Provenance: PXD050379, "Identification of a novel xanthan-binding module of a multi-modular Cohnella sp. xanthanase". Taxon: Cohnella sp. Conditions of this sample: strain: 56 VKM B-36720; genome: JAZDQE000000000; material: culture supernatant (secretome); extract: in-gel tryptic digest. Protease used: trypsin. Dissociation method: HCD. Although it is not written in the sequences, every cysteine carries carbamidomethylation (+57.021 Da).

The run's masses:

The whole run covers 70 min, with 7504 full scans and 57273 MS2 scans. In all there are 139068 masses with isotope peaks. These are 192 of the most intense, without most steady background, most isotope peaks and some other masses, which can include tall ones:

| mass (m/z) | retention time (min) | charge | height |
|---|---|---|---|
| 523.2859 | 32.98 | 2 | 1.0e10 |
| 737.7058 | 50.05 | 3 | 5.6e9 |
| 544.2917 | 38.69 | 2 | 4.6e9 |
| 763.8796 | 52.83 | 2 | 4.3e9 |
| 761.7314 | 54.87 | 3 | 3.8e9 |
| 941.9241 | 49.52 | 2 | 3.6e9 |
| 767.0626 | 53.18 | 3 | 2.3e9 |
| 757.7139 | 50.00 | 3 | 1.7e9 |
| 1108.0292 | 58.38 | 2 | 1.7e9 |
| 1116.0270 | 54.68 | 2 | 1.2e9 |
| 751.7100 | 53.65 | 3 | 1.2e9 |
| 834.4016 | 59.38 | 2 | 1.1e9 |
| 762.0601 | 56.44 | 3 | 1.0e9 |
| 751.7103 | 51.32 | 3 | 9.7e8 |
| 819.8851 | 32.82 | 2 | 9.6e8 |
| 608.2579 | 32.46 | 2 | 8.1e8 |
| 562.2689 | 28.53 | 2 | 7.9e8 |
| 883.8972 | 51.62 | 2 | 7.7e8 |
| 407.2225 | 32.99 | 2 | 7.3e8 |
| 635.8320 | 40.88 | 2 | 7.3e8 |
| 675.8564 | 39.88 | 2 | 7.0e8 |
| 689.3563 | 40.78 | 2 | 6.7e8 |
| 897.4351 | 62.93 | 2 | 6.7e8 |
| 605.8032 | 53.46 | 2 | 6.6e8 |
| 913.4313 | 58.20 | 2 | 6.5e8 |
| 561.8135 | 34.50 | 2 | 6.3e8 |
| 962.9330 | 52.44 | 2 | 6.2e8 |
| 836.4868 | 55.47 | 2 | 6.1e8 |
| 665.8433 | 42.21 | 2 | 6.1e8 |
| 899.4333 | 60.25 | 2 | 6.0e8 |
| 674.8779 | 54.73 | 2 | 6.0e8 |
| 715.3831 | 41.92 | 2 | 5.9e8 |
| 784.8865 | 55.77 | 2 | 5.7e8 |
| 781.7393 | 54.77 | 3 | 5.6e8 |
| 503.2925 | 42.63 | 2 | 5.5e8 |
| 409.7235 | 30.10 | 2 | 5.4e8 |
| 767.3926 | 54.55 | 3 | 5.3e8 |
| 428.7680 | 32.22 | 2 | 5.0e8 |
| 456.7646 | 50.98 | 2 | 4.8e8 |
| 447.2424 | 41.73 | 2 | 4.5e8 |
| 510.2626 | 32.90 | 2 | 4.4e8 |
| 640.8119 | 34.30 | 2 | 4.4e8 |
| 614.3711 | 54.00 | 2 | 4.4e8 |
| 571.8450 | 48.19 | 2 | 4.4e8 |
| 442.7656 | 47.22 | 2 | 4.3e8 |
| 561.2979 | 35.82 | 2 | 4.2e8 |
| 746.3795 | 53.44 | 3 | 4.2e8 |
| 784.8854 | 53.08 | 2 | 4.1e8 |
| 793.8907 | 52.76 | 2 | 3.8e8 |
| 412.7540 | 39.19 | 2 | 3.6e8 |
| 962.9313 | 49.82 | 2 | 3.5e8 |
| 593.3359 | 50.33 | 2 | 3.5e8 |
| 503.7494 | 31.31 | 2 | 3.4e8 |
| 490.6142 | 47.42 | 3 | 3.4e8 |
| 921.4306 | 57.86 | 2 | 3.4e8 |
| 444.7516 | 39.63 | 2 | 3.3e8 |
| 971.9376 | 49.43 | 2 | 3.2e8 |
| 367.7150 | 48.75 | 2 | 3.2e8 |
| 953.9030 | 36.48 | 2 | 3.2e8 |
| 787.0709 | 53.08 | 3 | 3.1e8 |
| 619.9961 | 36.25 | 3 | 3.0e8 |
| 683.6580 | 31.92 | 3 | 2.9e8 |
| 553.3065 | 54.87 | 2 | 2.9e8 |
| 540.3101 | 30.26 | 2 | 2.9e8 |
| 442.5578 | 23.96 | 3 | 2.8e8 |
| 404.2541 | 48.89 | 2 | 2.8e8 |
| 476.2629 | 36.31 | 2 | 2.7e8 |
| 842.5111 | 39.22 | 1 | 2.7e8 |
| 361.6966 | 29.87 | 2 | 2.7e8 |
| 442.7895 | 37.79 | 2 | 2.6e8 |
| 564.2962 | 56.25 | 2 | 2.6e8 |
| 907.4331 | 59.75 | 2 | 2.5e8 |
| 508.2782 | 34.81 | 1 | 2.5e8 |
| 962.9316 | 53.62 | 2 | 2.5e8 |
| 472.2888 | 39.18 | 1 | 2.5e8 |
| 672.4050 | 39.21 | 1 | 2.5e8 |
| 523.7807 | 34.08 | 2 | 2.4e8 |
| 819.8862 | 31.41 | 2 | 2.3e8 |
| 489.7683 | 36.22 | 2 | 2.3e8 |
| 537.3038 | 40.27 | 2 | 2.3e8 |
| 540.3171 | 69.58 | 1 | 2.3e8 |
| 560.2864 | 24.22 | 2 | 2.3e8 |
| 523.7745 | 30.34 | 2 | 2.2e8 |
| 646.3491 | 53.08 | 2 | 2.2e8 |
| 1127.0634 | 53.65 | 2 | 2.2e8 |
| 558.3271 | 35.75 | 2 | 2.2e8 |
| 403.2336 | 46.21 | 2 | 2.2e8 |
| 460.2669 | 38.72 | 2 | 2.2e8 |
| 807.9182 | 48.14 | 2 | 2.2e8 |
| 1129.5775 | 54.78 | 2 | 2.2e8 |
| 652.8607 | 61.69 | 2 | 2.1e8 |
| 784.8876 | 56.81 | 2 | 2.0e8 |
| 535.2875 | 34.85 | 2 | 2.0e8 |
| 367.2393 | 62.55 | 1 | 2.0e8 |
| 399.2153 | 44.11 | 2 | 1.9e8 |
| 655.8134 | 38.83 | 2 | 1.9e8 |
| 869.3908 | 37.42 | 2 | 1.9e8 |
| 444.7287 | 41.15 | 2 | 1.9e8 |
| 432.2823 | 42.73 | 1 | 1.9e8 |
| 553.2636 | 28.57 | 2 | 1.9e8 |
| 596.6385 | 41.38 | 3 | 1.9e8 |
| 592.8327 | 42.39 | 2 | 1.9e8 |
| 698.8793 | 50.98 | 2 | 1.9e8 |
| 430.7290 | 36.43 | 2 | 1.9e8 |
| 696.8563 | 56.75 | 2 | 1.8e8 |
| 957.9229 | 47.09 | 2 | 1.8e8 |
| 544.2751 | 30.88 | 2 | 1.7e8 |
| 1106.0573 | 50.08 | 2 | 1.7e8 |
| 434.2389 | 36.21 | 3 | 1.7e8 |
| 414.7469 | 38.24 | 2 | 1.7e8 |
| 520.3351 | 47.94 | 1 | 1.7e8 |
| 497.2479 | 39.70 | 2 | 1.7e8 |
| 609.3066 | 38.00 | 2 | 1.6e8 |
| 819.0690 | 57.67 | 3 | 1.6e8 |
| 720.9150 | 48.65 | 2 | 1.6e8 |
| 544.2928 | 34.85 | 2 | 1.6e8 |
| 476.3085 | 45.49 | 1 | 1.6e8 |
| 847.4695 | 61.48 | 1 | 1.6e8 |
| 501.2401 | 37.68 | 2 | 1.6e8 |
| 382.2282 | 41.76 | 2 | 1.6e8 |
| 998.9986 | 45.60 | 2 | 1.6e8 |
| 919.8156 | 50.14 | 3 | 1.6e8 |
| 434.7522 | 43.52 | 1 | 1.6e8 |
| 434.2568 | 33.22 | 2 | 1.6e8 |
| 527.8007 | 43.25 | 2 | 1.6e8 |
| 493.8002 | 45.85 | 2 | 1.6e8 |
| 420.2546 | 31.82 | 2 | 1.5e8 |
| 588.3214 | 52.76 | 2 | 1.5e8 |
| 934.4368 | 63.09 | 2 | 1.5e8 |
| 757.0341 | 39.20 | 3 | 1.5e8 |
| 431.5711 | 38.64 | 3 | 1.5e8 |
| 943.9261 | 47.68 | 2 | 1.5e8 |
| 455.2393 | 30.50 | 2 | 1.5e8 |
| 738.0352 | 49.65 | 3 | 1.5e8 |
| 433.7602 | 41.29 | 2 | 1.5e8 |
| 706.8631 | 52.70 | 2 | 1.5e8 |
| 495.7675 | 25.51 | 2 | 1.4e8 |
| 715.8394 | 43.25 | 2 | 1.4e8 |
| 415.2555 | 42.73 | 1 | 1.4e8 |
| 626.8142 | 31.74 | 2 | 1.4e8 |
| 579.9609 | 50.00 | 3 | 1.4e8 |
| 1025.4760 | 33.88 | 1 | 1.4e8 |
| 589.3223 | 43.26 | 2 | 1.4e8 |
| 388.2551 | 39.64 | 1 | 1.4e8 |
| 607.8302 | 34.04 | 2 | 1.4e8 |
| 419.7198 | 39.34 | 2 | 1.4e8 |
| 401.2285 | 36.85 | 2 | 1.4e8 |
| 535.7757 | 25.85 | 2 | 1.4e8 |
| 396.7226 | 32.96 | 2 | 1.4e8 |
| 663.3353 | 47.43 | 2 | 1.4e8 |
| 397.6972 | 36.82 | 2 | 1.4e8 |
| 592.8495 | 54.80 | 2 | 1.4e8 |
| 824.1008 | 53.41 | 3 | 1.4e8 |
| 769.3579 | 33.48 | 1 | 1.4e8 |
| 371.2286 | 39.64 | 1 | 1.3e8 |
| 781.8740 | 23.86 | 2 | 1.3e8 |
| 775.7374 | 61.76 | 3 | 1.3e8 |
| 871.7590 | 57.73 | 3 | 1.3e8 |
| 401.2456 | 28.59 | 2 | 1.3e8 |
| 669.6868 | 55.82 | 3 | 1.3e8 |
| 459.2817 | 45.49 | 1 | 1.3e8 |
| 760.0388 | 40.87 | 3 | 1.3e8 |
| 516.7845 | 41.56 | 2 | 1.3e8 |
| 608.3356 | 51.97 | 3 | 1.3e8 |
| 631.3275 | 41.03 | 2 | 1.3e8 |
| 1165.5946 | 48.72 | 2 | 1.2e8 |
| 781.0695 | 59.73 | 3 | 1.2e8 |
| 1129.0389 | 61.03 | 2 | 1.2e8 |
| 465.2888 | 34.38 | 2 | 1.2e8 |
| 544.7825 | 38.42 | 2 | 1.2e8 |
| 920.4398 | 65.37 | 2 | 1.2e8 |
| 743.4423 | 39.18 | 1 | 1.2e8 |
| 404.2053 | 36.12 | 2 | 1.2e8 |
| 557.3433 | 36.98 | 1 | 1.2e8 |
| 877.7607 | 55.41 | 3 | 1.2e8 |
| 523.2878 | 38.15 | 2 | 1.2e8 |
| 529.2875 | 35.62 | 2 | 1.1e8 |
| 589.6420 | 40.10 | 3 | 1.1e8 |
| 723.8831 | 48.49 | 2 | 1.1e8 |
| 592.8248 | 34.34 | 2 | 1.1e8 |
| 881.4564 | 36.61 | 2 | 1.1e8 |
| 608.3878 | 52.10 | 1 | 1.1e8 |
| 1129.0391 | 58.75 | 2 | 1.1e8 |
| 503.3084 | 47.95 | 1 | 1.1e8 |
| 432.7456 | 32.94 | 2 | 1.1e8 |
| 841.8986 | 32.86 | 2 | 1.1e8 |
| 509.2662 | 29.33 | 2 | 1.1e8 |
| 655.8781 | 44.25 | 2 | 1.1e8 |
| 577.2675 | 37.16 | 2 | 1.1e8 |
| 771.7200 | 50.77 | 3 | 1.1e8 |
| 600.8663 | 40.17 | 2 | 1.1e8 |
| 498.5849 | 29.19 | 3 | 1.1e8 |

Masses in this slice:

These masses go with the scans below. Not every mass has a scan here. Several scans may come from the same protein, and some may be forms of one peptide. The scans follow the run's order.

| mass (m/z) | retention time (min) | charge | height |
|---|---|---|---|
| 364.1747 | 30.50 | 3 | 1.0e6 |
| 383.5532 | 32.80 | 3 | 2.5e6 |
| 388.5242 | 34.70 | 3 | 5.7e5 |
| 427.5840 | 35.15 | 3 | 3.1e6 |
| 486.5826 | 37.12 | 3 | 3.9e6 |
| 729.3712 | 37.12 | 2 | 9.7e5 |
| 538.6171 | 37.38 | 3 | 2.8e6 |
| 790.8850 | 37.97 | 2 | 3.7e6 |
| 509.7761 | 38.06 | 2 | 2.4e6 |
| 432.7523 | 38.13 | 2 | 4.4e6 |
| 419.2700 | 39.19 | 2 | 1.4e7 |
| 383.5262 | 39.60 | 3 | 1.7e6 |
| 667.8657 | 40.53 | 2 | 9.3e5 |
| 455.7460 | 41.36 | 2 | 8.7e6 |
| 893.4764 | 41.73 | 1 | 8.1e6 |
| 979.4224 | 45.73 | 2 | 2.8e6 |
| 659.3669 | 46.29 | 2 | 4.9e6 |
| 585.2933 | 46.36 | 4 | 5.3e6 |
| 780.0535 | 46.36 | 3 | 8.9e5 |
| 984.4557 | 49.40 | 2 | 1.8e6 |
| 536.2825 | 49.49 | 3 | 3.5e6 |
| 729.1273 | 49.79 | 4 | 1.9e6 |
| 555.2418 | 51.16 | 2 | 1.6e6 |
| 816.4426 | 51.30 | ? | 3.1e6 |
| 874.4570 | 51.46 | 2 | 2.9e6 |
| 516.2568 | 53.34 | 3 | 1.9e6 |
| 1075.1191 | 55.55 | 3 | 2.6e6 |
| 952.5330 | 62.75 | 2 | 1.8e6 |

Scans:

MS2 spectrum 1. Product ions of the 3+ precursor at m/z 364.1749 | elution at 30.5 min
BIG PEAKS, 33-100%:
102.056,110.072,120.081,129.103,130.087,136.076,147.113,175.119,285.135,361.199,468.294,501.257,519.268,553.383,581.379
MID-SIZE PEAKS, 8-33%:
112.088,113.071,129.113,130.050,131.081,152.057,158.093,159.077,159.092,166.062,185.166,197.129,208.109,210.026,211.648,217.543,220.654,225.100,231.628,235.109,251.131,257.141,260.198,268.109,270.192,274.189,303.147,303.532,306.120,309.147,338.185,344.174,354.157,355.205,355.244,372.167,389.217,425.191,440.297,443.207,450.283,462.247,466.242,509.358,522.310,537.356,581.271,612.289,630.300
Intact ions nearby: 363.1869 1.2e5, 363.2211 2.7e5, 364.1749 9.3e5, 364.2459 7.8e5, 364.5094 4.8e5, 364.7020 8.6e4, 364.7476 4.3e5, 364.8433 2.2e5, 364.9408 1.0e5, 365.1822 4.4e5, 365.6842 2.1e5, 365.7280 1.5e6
What it could be:
#1 FHSAEGTWR [confident, 99%]
Fragment ions: 102.056: Imm-E, 110.072: Imm-H, 112.088: Imm-R-17, 120.081: Imm-F, 129.113: Imm-R, 131.081: internal-SA-28, 158.093: y1-17, 159.077: internal-SA, 159.092: Imm-W, 175.119: y1, 225.100: internal-HS, 231.628: y3^2, 251.131: y4-18^2, 257.141: a2, 285.135: b2, 344.174: a3, 354.157: b3-18, 361.199: y2, 372.167: b3, 425.191: b4-18, 443.207: b4, 462.247: y3, 501.257: y4-18, 519.268: y4, 630.300: y5-18

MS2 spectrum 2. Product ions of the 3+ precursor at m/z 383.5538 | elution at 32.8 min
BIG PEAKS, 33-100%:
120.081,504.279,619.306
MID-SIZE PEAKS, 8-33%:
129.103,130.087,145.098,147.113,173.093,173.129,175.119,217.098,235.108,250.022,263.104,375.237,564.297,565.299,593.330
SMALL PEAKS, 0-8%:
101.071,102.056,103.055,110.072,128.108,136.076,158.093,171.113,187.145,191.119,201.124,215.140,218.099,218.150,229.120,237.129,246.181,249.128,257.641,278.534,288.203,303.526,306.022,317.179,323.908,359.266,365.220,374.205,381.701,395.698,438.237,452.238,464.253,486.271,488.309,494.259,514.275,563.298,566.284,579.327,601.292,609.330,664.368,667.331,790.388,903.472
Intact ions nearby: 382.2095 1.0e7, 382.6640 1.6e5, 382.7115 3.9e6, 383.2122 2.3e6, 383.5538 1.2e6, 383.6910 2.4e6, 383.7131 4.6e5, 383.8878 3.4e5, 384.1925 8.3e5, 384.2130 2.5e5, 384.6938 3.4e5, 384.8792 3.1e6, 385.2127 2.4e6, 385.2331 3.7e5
What it could be:
#1 RKNDFELVK [confident, 99%]
Fragment ions: 102.056: Imm-E, 120.081: Imm-F, 129.103: y1-18, 130.087: y1-17, 147.113: y1, 246.181: y2, 249.128: b4-17^2, 257.641: b4^2, 359.266: y3, 395.698: b6^2, 452.238: b7^2, 488.309: y4, 514.275: b4, 790.388: b6, 903.472: b7

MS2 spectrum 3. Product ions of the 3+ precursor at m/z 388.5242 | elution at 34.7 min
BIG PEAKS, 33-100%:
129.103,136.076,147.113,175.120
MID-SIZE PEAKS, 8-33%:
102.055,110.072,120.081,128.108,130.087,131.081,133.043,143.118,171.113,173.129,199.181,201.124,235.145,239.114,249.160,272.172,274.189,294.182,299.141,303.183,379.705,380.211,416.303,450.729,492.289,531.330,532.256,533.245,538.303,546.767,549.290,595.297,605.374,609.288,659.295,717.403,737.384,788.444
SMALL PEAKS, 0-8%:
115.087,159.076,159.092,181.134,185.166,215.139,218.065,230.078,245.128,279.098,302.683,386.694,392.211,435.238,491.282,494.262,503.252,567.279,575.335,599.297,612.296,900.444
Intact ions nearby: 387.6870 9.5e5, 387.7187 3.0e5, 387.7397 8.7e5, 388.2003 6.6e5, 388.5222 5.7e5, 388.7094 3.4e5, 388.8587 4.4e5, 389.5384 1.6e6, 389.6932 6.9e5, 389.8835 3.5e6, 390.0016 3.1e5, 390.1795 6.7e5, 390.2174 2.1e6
What it could be:
#1 LYDLAM(+15.99)EHR [possible, 55%]
#2 FPYFDM(+15.99)SLK [unlikely, 10%]
Another sequence also explains some of the peaks.
Fragment ions, assuming the first: 102.055: Imm-E, 110.072: Imm-H, 136.076: Imm-Y, 175.120: y1, 249.160: a2, 386.694: y6^2, 595.297: y5-64, 659.295: y5

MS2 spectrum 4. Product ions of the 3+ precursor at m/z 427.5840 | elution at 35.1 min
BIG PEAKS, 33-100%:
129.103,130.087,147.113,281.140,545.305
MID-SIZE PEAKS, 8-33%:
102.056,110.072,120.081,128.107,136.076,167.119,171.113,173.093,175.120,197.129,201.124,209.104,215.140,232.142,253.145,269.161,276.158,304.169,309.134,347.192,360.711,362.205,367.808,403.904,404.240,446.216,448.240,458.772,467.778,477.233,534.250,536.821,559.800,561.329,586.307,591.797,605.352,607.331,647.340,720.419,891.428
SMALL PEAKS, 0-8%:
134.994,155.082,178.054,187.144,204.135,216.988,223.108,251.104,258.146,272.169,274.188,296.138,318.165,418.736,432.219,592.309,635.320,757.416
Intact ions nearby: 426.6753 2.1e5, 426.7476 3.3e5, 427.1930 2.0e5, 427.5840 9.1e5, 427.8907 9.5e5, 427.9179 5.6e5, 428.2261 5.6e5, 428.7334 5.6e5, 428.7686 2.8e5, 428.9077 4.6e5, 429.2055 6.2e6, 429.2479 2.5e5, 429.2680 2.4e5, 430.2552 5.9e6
What it could be:
#1 AHRLEILTAEK [confident, 99%]
Fragment ions: 102.056: Imm-E, 110.072: Imm-H, 129.103: y1-18, 130.087: y1-17, 147.113: y1, 209.104: b2, 258.146: y2-18, 276.158: y2, 304.169: b5^2, 347.192: y3, 360.711: b6^2, 403.904: y10^3, 404.240: y10^3 13C, 448.240: y4, 458.772: y8^2, 467.778: b8^2, 536.821: y9^2, 561.329: y5, 605.352: y10^2, 607.331: b5, 720.419: b6

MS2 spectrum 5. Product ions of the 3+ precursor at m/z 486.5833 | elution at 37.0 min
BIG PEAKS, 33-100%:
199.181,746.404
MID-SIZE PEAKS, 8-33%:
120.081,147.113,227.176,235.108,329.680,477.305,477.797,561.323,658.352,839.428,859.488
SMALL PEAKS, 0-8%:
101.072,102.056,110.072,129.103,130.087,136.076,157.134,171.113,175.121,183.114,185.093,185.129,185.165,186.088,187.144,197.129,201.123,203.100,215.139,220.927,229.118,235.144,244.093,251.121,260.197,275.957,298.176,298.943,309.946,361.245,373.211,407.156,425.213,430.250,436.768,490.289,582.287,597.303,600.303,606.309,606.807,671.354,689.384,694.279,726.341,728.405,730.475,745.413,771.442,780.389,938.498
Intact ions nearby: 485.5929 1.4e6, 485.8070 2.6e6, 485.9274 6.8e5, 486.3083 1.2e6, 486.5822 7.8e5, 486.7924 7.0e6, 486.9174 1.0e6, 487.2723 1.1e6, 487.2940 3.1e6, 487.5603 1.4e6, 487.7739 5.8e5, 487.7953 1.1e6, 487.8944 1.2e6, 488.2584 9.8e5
What it could be:
#1 LDQYVLESHPEK [probable, 90%]
Fragment ions: 101.072: Imm-Q, 102.056: Imm-E, 110.072: Imm-H, 129.103: y1-18, 130.087: y1-17, 136.076: Imm-Y, 147.113: y1, 201.123: a2, 229.118: b2, 373.211: y3, 597.303: y5, 606.309: y10-18^2, 606.807: y10-17^2, 726.341: y6, 839.428: y7, 938.498: y8

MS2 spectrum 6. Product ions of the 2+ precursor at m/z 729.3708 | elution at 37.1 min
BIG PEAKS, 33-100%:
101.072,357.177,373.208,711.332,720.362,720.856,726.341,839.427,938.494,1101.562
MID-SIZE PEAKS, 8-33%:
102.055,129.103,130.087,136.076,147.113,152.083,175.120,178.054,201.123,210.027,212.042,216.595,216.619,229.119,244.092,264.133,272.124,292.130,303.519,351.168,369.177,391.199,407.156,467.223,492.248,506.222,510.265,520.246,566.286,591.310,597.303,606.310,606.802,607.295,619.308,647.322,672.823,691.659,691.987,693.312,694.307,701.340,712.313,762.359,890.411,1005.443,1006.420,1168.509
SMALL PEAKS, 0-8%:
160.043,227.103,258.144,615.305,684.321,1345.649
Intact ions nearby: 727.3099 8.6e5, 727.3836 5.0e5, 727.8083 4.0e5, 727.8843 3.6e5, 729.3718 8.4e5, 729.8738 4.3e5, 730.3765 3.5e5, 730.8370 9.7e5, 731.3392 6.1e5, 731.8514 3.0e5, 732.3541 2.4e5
Same neutral mass as scan 5, in a different charge state and at about the same time. Recurring here: scan 5's b2, y1, y3, y5, y6, y7 and y8.
What it could be:
#1 LDQYVLESHPEK [confident, 99%]
Fragment ions: 101.072: Imm-Q, 102.055: Imm-E, 129.103: y1-18, 130.087: y1-17, 136.076: Imm-Y, 147.113: y1, 201.123: a2, 227.103: internal-PE, 229.119: b2, 244.092: internal-DQ, 258.144: y2-18, 264.133: internal-QY-28, 292.130: internal-QY, 357.177: b3, 373.208: y3, 391.199: internal-QYV, 407.156: internal-DQY, 467.223: internal-LESH, 492.248: a4, 506.222: internal-DQYV, 510.265: y4, 520.246: b4, 591.310: a5, 597.303: y5, 606.310: y10-18^2, 606.802: y10-17^2, 619.308: b5, 672.823: y11^2, 720.362: p-18^2, 720.856: p-17^2, 726.341: y6, 839.427: y7, 938.494: y8, 1101.562: y9

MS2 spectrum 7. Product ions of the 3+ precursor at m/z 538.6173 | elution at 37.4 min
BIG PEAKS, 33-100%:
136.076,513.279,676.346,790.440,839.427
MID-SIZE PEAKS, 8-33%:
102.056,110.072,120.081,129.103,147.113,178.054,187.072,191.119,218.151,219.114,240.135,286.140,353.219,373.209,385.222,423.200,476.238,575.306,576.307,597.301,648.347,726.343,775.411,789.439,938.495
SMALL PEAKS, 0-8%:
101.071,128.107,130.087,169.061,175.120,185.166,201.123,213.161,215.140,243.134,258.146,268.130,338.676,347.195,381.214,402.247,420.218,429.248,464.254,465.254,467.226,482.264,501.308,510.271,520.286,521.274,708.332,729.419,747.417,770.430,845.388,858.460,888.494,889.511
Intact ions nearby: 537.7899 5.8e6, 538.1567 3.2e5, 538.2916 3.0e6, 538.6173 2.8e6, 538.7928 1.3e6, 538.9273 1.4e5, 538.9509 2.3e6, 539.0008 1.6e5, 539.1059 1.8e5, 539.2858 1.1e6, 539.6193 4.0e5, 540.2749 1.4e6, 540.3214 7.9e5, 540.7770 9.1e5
Against scan 5, the neutral mass is about 156.10 Da heavier. Shared peaks include scan 5's y1, y3, y5, y6, y7 and y8. Moved by the same mass: scan 5's b2 to 385.222 (b3 here).
What it could be:
#1 RLDQYVLESHPEK [confident, 99%]
Fragment ions: 101.071: Imm-Q, 102.056: Imm-E, 110.072: Imm-H, 129.103: y1-18, 130.087: y1-17, 136.076: Imm-Y, 147.113: y1, 185.166: internal-VL-28, 213.161: internal-VL, 215.140: internal-LE-28, 243.134: internal-LE, 258.146: y2-18, 338.676: b5^2, 373.209: y3, 385.222: b3, 420.218: y7^2, 467.226: internal-LESH, 510.271: y4, 513.279: b4, 597.301: y5, 648.347: a5, 676.346: b5, 708.332: y6-18, 726.343: y6, 747.417: a6, 775.411: b6, 839.427: y7, 888.494: b7, 938.495: y8

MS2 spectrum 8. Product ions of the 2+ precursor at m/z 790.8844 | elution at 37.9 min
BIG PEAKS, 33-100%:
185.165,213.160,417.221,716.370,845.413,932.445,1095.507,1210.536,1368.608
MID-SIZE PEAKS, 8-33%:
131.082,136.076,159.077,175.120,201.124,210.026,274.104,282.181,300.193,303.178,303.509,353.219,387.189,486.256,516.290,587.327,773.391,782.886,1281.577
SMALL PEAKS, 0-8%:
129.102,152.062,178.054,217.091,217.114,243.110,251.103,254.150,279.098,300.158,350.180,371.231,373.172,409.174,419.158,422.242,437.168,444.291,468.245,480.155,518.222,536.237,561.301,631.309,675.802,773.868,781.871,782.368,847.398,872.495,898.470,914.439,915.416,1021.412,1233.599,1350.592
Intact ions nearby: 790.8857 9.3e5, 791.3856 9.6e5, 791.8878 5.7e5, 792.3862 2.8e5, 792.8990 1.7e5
What it could be: unassigned

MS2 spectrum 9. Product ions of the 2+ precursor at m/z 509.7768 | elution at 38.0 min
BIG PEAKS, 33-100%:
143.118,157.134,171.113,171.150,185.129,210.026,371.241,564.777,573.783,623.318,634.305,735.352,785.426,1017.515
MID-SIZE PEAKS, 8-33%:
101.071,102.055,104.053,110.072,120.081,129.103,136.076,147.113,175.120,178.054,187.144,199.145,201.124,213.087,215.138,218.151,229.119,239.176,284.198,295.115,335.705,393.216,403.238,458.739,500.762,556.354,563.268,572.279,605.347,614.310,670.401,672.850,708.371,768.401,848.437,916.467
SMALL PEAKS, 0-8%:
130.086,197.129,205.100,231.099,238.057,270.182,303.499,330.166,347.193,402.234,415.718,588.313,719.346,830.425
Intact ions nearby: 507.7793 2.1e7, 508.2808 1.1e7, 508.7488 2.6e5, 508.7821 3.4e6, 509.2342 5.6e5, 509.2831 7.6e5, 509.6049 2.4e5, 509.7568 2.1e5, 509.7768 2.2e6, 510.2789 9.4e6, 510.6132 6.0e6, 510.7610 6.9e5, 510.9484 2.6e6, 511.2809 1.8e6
What it could be:
#1 GLLTATDEAK [confident, 99%]
Fragment ions: 102.055: Imm-E, 129.103: y1-18, 130.086: y1-17, 143.118: a2, 147.113: y1, 171.113: b2, 201.124: y2-17, 218.151: y2, 284.198: b3, 330.166: y3-17, 347.193: y3, 415.718: y8-18^2, 563.268: y5, 634.305: y6, 735.352: y7, 830.425: y8-18, 848.437: y8

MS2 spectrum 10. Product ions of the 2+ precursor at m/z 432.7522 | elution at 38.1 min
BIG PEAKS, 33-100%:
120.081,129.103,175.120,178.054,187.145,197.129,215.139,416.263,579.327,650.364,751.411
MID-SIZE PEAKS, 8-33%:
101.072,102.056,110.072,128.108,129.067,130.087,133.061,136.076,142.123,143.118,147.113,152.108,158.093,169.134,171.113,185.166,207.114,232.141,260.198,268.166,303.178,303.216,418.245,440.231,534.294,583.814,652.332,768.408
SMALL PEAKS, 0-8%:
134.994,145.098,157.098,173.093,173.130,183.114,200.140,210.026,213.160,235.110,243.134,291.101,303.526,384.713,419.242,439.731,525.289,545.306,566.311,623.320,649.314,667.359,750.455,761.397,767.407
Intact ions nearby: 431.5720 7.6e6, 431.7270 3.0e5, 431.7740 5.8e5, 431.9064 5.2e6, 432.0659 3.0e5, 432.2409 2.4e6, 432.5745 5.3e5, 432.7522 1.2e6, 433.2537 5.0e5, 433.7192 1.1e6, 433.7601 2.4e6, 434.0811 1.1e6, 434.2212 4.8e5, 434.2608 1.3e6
What it could be:
#1 LTAYLAGR [confident, 99%]
Fragment ions: 101.072: internal-AG-28, 129.067: internal-AG, 136.076: Imm-Y, 145.098: internal-TA-28, 158.093: y1-17, 173.093: internal-TA, 175.120: y1, 187.145: a2, 197.129: b2-18, 207.114: internal-AY-28, 215.139: b2, 232.141: y2, 235.110: internal-AY, 268.166: b3-18, 303.178: y3, 416.263: y4, 579.327: y5, 650.364: y6, 751.411: y7

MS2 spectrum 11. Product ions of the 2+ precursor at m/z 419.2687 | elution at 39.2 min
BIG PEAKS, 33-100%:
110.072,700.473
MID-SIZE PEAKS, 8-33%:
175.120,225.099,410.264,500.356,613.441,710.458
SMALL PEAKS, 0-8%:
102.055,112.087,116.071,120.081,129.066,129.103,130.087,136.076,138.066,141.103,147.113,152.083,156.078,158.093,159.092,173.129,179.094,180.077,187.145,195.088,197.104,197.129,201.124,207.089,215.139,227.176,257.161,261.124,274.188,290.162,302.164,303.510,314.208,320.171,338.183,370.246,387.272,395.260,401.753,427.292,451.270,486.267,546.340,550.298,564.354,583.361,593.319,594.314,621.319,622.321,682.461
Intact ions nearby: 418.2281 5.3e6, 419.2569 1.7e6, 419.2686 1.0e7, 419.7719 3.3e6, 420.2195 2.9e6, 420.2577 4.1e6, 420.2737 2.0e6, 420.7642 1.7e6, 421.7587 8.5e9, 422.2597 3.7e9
What it could be:
#1 HSLLIVR [confident, 99%]
Fragment ions: 110.072: Imm-H, 112.087: Imm-R-17, 158.093: y1-17, 173.129: internal-SL-28, 175.120: y1, 197.104: a2, 201.124: internal-SL, 207.089: b2-18, 225.099: b2, 227.176: internal-LL, 257.161: y2-17, 274.188: y2, 314.208: internal-SLL, 320.171: b3-18, 338.183: b3, 370.246: y3-17, 387.272: y3, 410.264: p-18^2, 427.292: internal-SLLI, 451.270: b4, 500.356: y4, 546.340: b5-18, 564.354: b5, 613.441: y5, 682.461: y6-18, 700.473: y6

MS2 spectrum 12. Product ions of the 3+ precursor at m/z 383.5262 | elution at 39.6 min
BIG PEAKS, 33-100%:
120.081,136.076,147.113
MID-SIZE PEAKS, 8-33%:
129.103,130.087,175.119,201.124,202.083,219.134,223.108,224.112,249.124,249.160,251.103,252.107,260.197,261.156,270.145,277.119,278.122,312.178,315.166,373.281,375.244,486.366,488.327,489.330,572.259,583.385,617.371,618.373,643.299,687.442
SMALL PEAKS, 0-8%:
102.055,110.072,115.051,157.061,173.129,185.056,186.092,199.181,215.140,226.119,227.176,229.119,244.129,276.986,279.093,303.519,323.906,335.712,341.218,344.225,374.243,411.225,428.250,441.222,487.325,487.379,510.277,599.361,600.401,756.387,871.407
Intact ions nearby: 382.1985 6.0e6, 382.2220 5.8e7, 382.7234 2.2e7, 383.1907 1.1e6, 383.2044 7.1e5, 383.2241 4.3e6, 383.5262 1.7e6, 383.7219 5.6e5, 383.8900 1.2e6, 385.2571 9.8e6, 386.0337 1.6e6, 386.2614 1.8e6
What it could be:
#1 LYDLAMEHR isolated at M+1 [confident, 98%]
Fragment ions: 102.055: Imm-E, 110.072: Imm-H, 136.076: Imm-Y, 175.119: y1, 249.160: a2, 278.122: y4-17^2, 312.178: y2, 441.222: y3, 572.259: y4, 643.299: y5, 756.387: y6, 871.407: y7

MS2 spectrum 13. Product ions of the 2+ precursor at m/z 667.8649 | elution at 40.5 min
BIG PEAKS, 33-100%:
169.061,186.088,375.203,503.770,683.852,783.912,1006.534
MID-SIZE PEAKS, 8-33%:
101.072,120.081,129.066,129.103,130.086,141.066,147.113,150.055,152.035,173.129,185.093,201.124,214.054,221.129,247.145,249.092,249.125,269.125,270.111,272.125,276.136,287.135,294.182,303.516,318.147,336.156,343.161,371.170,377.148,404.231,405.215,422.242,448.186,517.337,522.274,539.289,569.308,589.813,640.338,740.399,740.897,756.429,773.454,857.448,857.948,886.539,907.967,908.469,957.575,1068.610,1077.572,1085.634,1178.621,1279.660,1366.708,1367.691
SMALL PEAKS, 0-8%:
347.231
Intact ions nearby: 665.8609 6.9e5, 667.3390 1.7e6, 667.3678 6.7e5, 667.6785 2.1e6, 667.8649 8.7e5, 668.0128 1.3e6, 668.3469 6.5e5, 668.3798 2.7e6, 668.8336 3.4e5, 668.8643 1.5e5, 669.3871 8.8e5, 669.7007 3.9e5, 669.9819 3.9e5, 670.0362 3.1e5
What it could be:
#1 TM(+15.99)QAIQQGLSIK isolated at M+1 [confident, 99%]
Fragment ions: 101.072: Imm-Q, 129.103: y1-18, 130.086: y1-17, 147.113: y1, 185.093: b2-64, 249.092: b2, 347.231: y3, 377.148: b3, 448.186: b4, 517.337: y5, 756.429: y7-17, 773.454: y7, 886.539: y8, 957.575: y9, 1068.610: y10-17, 1085.634: y10

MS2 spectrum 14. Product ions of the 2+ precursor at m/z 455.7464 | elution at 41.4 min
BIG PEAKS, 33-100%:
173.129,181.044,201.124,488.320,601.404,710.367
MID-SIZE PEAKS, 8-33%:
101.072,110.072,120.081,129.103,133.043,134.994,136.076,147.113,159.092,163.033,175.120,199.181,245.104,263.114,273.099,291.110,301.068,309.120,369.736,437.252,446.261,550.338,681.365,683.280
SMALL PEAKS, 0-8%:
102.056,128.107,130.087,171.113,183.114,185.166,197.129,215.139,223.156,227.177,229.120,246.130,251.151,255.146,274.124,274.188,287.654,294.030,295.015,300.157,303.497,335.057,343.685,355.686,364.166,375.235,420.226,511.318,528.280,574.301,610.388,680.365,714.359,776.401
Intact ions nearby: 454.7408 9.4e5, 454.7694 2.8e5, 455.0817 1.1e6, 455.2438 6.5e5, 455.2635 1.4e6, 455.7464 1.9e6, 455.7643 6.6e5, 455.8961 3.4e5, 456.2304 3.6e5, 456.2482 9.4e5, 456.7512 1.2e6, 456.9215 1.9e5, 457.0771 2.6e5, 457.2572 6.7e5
What it could be:
#1 TVCLYVR [confident, 99%]
Fragment ions: 133.043: Imm-C(cam), 136.076: Imm-Y, 173.129: a2, 175.120: y1, 183.114: b2-18, 201.124: b2, 274.188: y2, 355.686: y5^2, 420.226: y3-17, 437.252: y3, 550.338: y4, 710.367: y5

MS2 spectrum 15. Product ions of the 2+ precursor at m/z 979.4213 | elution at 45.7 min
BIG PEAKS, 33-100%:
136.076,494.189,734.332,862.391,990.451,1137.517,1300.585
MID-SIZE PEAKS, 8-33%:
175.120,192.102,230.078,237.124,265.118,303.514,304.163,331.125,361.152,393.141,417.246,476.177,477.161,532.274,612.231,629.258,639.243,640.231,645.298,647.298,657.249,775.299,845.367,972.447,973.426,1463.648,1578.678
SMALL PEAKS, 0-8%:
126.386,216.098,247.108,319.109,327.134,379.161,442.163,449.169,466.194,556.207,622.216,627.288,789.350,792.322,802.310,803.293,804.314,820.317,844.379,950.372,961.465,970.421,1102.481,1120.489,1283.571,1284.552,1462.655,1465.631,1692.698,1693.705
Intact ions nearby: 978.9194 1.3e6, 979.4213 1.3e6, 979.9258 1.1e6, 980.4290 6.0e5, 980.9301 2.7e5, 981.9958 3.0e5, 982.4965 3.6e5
What it could be:
#1 YTNDYYFQQSDDLER isolated at M+1 [confident, 99%]
Fragment ions: 136.076: Imm-Y, 175.120: y1, 216.098: internal-TN, 230.078: internal-ND, 237.124: a2, 247.108: b2-18, 265.118: b2, 304.163: y2, 327.134: internal-YY, 331.125: internal-TND, 361.152: b3-18, 379.161: b3, 393.141: internal-NDY, 417.246: y3, 442.163: internal-DYY, 466.194: a4, 476.177: b4-18, 477.161: b4-17, 494.189: b4, 532.274: y4, 556.207: internal-NDYY, 629.258: a5, 639.243: b5-18, 640.231: b5-17, 647.298: y5, 657.249: b5, 734.332: y6, 792.322: a6, 802.310: b6-18, 803.293: b6-17, 820.317: b6, 844.379: y7-18, 845.367: y7-17, 862.391: y7, 972.447: y8-18, 973.426: y8-17, 990.451: y8, 1120.489: y9-17, 1137.517: y9, 1300.585: y10, 1463.648: y11, 1578.678: y12

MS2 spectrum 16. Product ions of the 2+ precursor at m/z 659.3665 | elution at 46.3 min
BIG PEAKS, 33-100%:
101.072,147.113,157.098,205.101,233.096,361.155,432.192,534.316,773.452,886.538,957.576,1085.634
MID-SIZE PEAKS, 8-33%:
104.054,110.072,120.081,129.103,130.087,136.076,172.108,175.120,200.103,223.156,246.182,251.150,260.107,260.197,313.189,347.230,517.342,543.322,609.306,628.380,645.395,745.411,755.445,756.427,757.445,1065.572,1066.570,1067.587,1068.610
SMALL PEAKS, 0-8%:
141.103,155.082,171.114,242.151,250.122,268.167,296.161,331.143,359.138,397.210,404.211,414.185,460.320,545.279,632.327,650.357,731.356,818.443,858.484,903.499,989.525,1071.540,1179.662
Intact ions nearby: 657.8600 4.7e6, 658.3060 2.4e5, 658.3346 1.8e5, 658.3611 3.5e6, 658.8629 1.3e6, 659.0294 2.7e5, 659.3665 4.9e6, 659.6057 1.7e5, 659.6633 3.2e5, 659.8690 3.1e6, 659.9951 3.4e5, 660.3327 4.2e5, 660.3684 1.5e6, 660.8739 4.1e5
What it could be:
#1 TMQAIQQGLSIK [confident, 99%]
Fragment ions: 101.072: Imm-Q, 104.054: Imm-M, 129.103: y1-18, 130.087: y1-17, 147.113: y1, 171.114: internal-GL, 172.108: internal-QA-28, 200.103: internal-QA, 205.101: a2, 233.096: b2, 242.151: internal-IQ, 260.107: internal-MQ, 260.197: y2, 313.189: internal-QAI, 331.143: internal-MQA, 347.230: y3, 361.155: b3, 414.185: b4-18, 432.192: b4, 534.316: y10-18^2, 543.322: y10^2, 545.279: b5, 645.395: y6, 650.357: p-18^2, 755.445: y7-18, 756.427: y7-17, 773.452: y7, 886.538: y8, 957.576: y9, 1068.610: y10-17, 1085.634: y10

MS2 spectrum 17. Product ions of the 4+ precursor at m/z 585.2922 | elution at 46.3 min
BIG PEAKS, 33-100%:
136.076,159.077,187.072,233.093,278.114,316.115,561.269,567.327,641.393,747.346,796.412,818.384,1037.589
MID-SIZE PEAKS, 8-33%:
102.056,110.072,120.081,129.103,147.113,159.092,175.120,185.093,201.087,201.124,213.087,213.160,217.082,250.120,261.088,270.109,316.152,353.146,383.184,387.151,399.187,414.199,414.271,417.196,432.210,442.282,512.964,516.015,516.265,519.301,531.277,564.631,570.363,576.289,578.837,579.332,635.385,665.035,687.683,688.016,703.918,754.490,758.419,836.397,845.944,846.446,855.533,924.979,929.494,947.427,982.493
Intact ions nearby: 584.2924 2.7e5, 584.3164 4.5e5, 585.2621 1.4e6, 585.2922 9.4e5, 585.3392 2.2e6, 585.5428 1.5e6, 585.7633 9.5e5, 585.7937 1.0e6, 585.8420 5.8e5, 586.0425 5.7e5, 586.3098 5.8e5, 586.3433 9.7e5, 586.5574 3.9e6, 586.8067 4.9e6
What it could be:
#1 YNPDGTVGSSWHPYVVHGLPR [probable, 90%]
Fragment ions: 110.072: Imm-H, 136.076: Imm-Y, 159.092: Imm-W, 175.120: y1, 250.120: a2, 261.088: b2-17, 270.109: internal-PDG, 278.114: b2, 442.282: y4, 516.015: y19^4, 516.265: y19^4 13C, 519.301: y9^2, 531.277: y14^3, 579.332: y5, 687.683: y19^3, 688.016: y19^3 13C, 796.412: y14^2, 845.944: y15^2, 846.446: y15^2 13C, 924.979: y17^2, 982.493: y18^2, 1037.589: y9

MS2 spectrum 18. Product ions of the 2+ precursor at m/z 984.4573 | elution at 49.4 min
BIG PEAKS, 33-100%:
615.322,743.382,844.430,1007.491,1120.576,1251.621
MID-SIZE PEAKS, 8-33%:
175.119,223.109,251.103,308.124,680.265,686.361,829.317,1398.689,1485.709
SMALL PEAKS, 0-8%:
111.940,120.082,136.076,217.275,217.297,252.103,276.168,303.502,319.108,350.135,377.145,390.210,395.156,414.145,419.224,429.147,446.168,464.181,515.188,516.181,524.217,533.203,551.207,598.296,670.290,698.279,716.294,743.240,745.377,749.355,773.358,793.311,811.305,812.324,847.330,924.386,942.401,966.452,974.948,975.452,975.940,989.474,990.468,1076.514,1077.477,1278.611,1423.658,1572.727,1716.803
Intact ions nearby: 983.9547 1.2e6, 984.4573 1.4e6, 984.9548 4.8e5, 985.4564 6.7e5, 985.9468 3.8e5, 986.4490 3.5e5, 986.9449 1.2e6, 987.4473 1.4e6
What it could be:
#1 SYGSSSFMIYTGAPQNTR isolated at M+1 [confident, 99%]
Fragment ions: 120.082: Imm-F, 136.076: Imm-Y, 175.119: y1, 223.109: a2, 251.103: b2, 276.168: y2, 308.124: b3, 377.145: b4-18, 390.210: y3, 395.156: b4, 464.181: b5-18, 551.207: b6-18, 598.296: y5-17, 615.322: y5, 686.361: y6, 698.279: b7-18, 716.294: b7, 743.382: y7, 829.317: b8-18, 844.430: y8, 847.330: b8, 942.401: b9-18, 974.948: p-18^2, 975.452: p-18^2 13C, 989.474: y9-18, 990.468: y9-17, 1007.491: y9, 1120.576: y10, 1251.621: y11, 1398.689: y12, 1485.709: y13, 1716.803: y16

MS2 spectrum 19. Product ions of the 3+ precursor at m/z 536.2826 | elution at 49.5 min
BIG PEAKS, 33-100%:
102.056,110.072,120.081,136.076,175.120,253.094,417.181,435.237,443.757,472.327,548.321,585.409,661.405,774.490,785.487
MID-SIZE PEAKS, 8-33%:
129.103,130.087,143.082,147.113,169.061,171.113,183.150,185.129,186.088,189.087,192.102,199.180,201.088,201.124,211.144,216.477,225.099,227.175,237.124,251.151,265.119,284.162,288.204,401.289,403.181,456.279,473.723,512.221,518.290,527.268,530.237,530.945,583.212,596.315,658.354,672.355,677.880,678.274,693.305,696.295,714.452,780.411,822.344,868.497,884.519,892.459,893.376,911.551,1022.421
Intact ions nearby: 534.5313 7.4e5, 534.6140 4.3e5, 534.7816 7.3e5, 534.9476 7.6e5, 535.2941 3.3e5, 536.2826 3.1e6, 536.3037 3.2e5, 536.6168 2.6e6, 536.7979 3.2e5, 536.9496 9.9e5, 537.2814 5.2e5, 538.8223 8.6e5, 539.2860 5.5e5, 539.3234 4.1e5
What it could be:
#1 ERPM(+15.99)YEAEIALLR [confident, 99%]
Fragment ions: 102.056: a1, 136.076: Imm-Y, 175.120: y1, 192.102: b3^2, 288.204: y2, 401.289: y3, 472.327: y4, 512.221: b4-18, 530.237: b4, 585.409: y5, 693.305: b5, 714.452: y6, 785.487: y7, 822.344: b6, 893.376: b7, 1022.421: b8

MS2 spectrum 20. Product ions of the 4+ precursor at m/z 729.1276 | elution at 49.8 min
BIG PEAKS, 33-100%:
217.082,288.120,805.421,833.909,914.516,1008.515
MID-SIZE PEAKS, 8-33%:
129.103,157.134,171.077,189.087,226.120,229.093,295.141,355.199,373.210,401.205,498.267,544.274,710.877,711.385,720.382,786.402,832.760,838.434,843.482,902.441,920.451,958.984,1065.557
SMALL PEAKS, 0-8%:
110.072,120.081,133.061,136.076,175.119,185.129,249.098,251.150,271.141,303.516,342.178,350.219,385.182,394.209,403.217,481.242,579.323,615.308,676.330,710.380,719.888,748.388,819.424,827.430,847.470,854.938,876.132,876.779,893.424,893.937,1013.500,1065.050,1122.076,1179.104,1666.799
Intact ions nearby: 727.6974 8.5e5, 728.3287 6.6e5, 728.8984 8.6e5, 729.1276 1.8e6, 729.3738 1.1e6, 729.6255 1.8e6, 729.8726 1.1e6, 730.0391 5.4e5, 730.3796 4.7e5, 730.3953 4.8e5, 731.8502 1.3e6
What it could be:
#1 TDAIGVNNIVLHPGAYTEKDPEYGIAR [confident, 99%]
Fragment ions: 110.072: Imm-H, 136.076: Imm-Y, 157.134: internal-AI-28, 175.119: y1, 185.129: internal-AI, 189.087: a2, 217.082: b2, 226.120: internal-PGA, 229.093: internal-NN, 251.150: internal-LH, 271.141: internal-GVN, 288.120: b3, 342.178: internal-NNI, 350.219: internal-VLH, 373.210: a4, 385.182: internal-GVNN, 394.209: y7-18^2, 401.205: b4, 403.217: y7^2, 481.242: y12^3, 579.323: y5, 710.380: y19^3, 748.388: y20^3, 786.402: y21^3, 805.421: y7, 819.424: y22^3, 833.909: y15^2, 838.434: y23^3, 876.132: y24^3, 893.424: y16-18^2, 893.937: y16-17^2, 902.441: y16^2, 920.451: y8, 958.984: y17^2, 1008.515: y18^2, 1065.050: y19^2, 1065.557: y19^2 13C, 1122.076: y20^2, 1179.104: y21^2, 1666.799: y15

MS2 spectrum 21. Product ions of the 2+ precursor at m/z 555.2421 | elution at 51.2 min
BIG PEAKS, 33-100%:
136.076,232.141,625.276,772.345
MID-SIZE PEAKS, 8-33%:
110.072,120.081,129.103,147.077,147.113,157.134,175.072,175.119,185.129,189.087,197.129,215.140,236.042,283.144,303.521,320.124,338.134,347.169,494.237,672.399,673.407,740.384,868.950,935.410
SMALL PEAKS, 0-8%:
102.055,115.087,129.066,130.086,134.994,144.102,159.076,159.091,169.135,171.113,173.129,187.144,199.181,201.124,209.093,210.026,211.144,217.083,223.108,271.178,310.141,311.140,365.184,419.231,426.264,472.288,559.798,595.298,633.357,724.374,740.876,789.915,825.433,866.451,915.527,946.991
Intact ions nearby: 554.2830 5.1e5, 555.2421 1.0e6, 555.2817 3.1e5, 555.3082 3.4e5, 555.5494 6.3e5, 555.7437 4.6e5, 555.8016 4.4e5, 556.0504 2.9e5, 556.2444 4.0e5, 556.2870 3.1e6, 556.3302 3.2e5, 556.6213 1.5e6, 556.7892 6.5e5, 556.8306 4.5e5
What it could be:
#1 SSYFMFN(+0.98)GR [confident, 99%]
Fragment ions: 120.081: Imm-F, 136.076: Imm-Y, 147.077: a2, 175.072: b2, 175.119: y1, 232.141: y2, 283.144: internal-YF-28, 310.141: a3, 311.140: internal-YF, 320.124: b3-18, 338.134: b3, 347.169: y3, 494.237: y4, 625.276: y5, 772.345: y6, 935.410: y7

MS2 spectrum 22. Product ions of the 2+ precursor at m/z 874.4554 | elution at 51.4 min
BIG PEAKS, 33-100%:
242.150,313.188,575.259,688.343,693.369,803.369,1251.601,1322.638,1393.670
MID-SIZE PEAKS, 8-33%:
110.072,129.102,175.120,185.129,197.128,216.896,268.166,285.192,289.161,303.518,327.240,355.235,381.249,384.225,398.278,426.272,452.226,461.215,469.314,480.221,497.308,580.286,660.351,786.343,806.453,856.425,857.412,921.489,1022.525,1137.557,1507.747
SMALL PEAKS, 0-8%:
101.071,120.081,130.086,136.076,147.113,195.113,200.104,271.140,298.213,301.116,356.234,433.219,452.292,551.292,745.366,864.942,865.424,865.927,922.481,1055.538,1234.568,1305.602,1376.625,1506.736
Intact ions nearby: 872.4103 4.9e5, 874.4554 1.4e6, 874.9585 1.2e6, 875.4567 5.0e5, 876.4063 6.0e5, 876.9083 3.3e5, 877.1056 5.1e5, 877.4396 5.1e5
What it could be:
#1 GAILAANDTDILQYNR [likely, 80%]
#2 GAIIAANDTDILQYNR [unlikely, 20%]
Mass alone cannot separate the I and L versions.
Fragment ions, assuming the first: 101.071: a2, 136.076: Imm-Y, 175.120: y1, 185.129: internal-AI, 242.150: b3, 289.161: y2, 298.213: internal-AIL, 301.116: internal-AND, 327.240: a4, 355.235: b4, 398.278: a5, 426.272: b5, 452.226: y3, 469.314: a6, 497.308: b6, 580.286: y4, 688.343: y12-18^2, 693.369: y5, 745.366: y13-17^2, 806.453: y6, 921.489: y7, 1022.525: y8, 1055.538: b11, 1137.557: y9, 1234.568: y10-17, 1251.601: y10, 1305.602: y11-17, 1322.638: y11, 1393.670: y12

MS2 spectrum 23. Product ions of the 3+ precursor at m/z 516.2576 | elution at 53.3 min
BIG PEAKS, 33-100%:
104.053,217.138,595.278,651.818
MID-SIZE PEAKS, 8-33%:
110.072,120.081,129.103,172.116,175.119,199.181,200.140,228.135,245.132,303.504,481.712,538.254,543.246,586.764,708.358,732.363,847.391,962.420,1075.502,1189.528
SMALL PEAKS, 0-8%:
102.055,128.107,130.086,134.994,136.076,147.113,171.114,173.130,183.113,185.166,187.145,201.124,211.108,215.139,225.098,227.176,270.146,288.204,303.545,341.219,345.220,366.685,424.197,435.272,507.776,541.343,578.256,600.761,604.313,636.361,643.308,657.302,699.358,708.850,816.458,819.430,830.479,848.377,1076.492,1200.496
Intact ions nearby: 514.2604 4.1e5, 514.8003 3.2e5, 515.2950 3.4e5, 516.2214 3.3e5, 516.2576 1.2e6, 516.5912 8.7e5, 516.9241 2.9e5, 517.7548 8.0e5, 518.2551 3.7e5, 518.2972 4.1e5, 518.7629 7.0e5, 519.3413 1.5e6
What it could be:
#1 MLINLDDHCFIR [confident, 99%]
Fragment ions: 104.053: Imm-M, 110.072: Imm-H, 120.081: Imm-F, 175.119: y1, 199.181: internal-LI-28, 200.140: internal-IN-28, 217.138: a2, 227.176: internal-LI, 228.135: internal-IN, 245.132: b2, 288.204: y2, 341.219: internal-LIN, 366.685: y5^2, 424.197: y6^2, 435.272: y3, 481.712: y7^2, 538.254: y8^2, 586.764: y9-17^2, 595.278: y9^2, 643.308: y10-17^2, 651.818: y10^2, 699.358: y11-18^2, 708.358: y11^2, 732.363: y5, 847.391: y6, 962.420: y7, 1075.502: y8

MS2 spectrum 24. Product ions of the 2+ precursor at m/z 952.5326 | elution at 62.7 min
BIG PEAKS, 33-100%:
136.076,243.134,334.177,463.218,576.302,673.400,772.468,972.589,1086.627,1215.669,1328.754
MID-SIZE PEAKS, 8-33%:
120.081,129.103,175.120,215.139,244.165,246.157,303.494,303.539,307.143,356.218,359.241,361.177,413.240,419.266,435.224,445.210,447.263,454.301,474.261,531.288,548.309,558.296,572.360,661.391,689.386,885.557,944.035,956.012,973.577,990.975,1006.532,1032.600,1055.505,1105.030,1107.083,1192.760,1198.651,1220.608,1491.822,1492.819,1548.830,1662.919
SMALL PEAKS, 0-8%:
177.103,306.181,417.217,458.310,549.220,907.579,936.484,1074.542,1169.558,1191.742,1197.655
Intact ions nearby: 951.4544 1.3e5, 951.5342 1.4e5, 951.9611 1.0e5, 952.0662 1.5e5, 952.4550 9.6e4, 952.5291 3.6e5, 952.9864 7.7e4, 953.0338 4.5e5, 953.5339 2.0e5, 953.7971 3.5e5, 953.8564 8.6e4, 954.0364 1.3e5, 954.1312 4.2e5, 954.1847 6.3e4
What it could be: no peptide assigned

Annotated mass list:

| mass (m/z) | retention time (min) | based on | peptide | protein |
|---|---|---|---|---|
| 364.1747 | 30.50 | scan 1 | FHSAEGTWR | Glycoside hydrolase family 15 protein (A0ABT6TEQ1) |
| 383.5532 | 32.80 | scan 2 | RKNDFELVK | superoxide dismutase (A0ABT6TN52) |
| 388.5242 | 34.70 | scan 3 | LYDLAM(+15.99)EHR (uncertain) | nfo, if the peptide is right |
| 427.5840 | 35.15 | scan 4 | AHRLEILTAEK | superoxide dismutase (A0ABT6TN52) |
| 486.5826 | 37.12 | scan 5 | LDQYVLESHPEK | Glycoside hydrolase family 15 protein (A0ABT6TEQ1) |
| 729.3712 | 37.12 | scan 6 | LDQYVLESHPEK | Glycoside hydrolase family 15 protein (A0ABT6TEQ1) |
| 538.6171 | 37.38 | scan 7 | RLDQYVLESHPEK | Glycoside hydrolase family 15 protein (A0ABT6TEQ1) |
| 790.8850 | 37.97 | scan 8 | no label | - |
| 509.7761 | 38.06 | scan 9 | GLLTATDEAK | nfo |
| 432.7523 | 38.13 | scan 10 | LTAYLAGR | nfo |
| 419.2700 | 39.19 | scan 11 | HSLLIVR | Glycoside hydrolase family 15 protein (A0ABT6TEQ1) |
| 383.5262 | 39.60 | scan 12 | LYDLAMEHR isolated at M+1 | nfo |
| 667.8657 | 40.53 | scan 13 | TM(+15.99)QAIQQGLSIK isolated at M+1 | Glycoside hydrolase family 15 protein (A0ABT6TEQ1) |
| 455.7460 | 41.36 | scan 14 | TVCLYVR | Glycoside hydrolase family 15 protein (A0ABT6TEQ1) |
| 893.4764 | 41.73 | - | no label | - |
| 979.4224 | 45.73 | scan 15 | YTNDYYFQQSDDLER isolated at M+1 | Glycoside hydrolase family 15 protein (A0ABT6TEQ1) |
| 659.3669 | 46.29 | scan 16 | TMQAIQQGLSIK | Glycoside hydrolase family 15 protein (A0ABT6TEQ1) |
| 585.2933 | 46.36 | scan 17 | YNPDGTVGSSWHPYVVHGLPR | Glycoside hydrolase family 15 protein (A0ABT6TEQ1) |
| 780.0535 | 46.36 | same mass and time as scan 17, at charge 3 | YNPDGTVGSSWHPYVVHGLPR | Glycoside hydrolase family 15 protein (A0ABT6TEQ1) |
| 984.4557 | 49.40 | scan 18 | SYGSSSFMIYTGAPQNTR isolated at M+1 | nfo |
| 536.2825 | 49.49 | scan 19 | ERPM(+15.99)YEAEIALLR | nfo |
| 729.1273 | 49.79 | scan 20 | TDAIGVNNIVLHPGAYTEKDPEYGIAR | nfo |
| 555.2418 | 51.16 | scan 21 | SSYFMFN(+0.98)GR | Glycoside hydrolase family 15 protein (A0ABT6TEQ1) |
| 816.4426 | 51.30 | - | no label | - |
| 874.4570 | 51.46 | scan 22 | GAILAANDTDILQYNR (I or L uncertain) | Glycoside hydrolase family 15 protein (A0ABT6TEQ1) |
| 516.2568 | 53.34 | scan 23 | MLINLDDHCFIR | Glycoside hydrolase family 15 protein (A0ABT6TEQ1) |
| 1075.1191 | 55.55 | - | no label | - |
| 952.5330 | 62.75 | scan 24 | no label | - |

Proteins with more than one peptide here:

- Scans 1, 5, 6, 7, 11, 13, 14, 15, 16, 17, 21, 22 and 23: 11 peptides of Glycoside hydrolase family 15 protein (KB449_10130, A0ABT6TEQ1, Cohnella hashimotonis). These scans cover residues 12-23, 148-156, 172-180, 230-242, 277-283, 290-305, 353-373, 534-545, 554-568 and 642-648 of its 661 residues.
- Scans 2 and 4: 2 peptides of superoxide dismutase (KB449_25250, A0ABT6TN52, Cohnella hashimotonis). These scans cover residues 227-235 and 309-319 of its 380 residues.
- Scans 9, 10, 12, 18, 19 and 20: 6 peptides of Probable endonuclease 4 (nfo, A0ABT6TKI4, Cohnella hashimotonis). These scans cover residues 14-41, 97-123, 270-282, 340-348 and 363-370 of its 376 residues. Scan 3 may belong here too.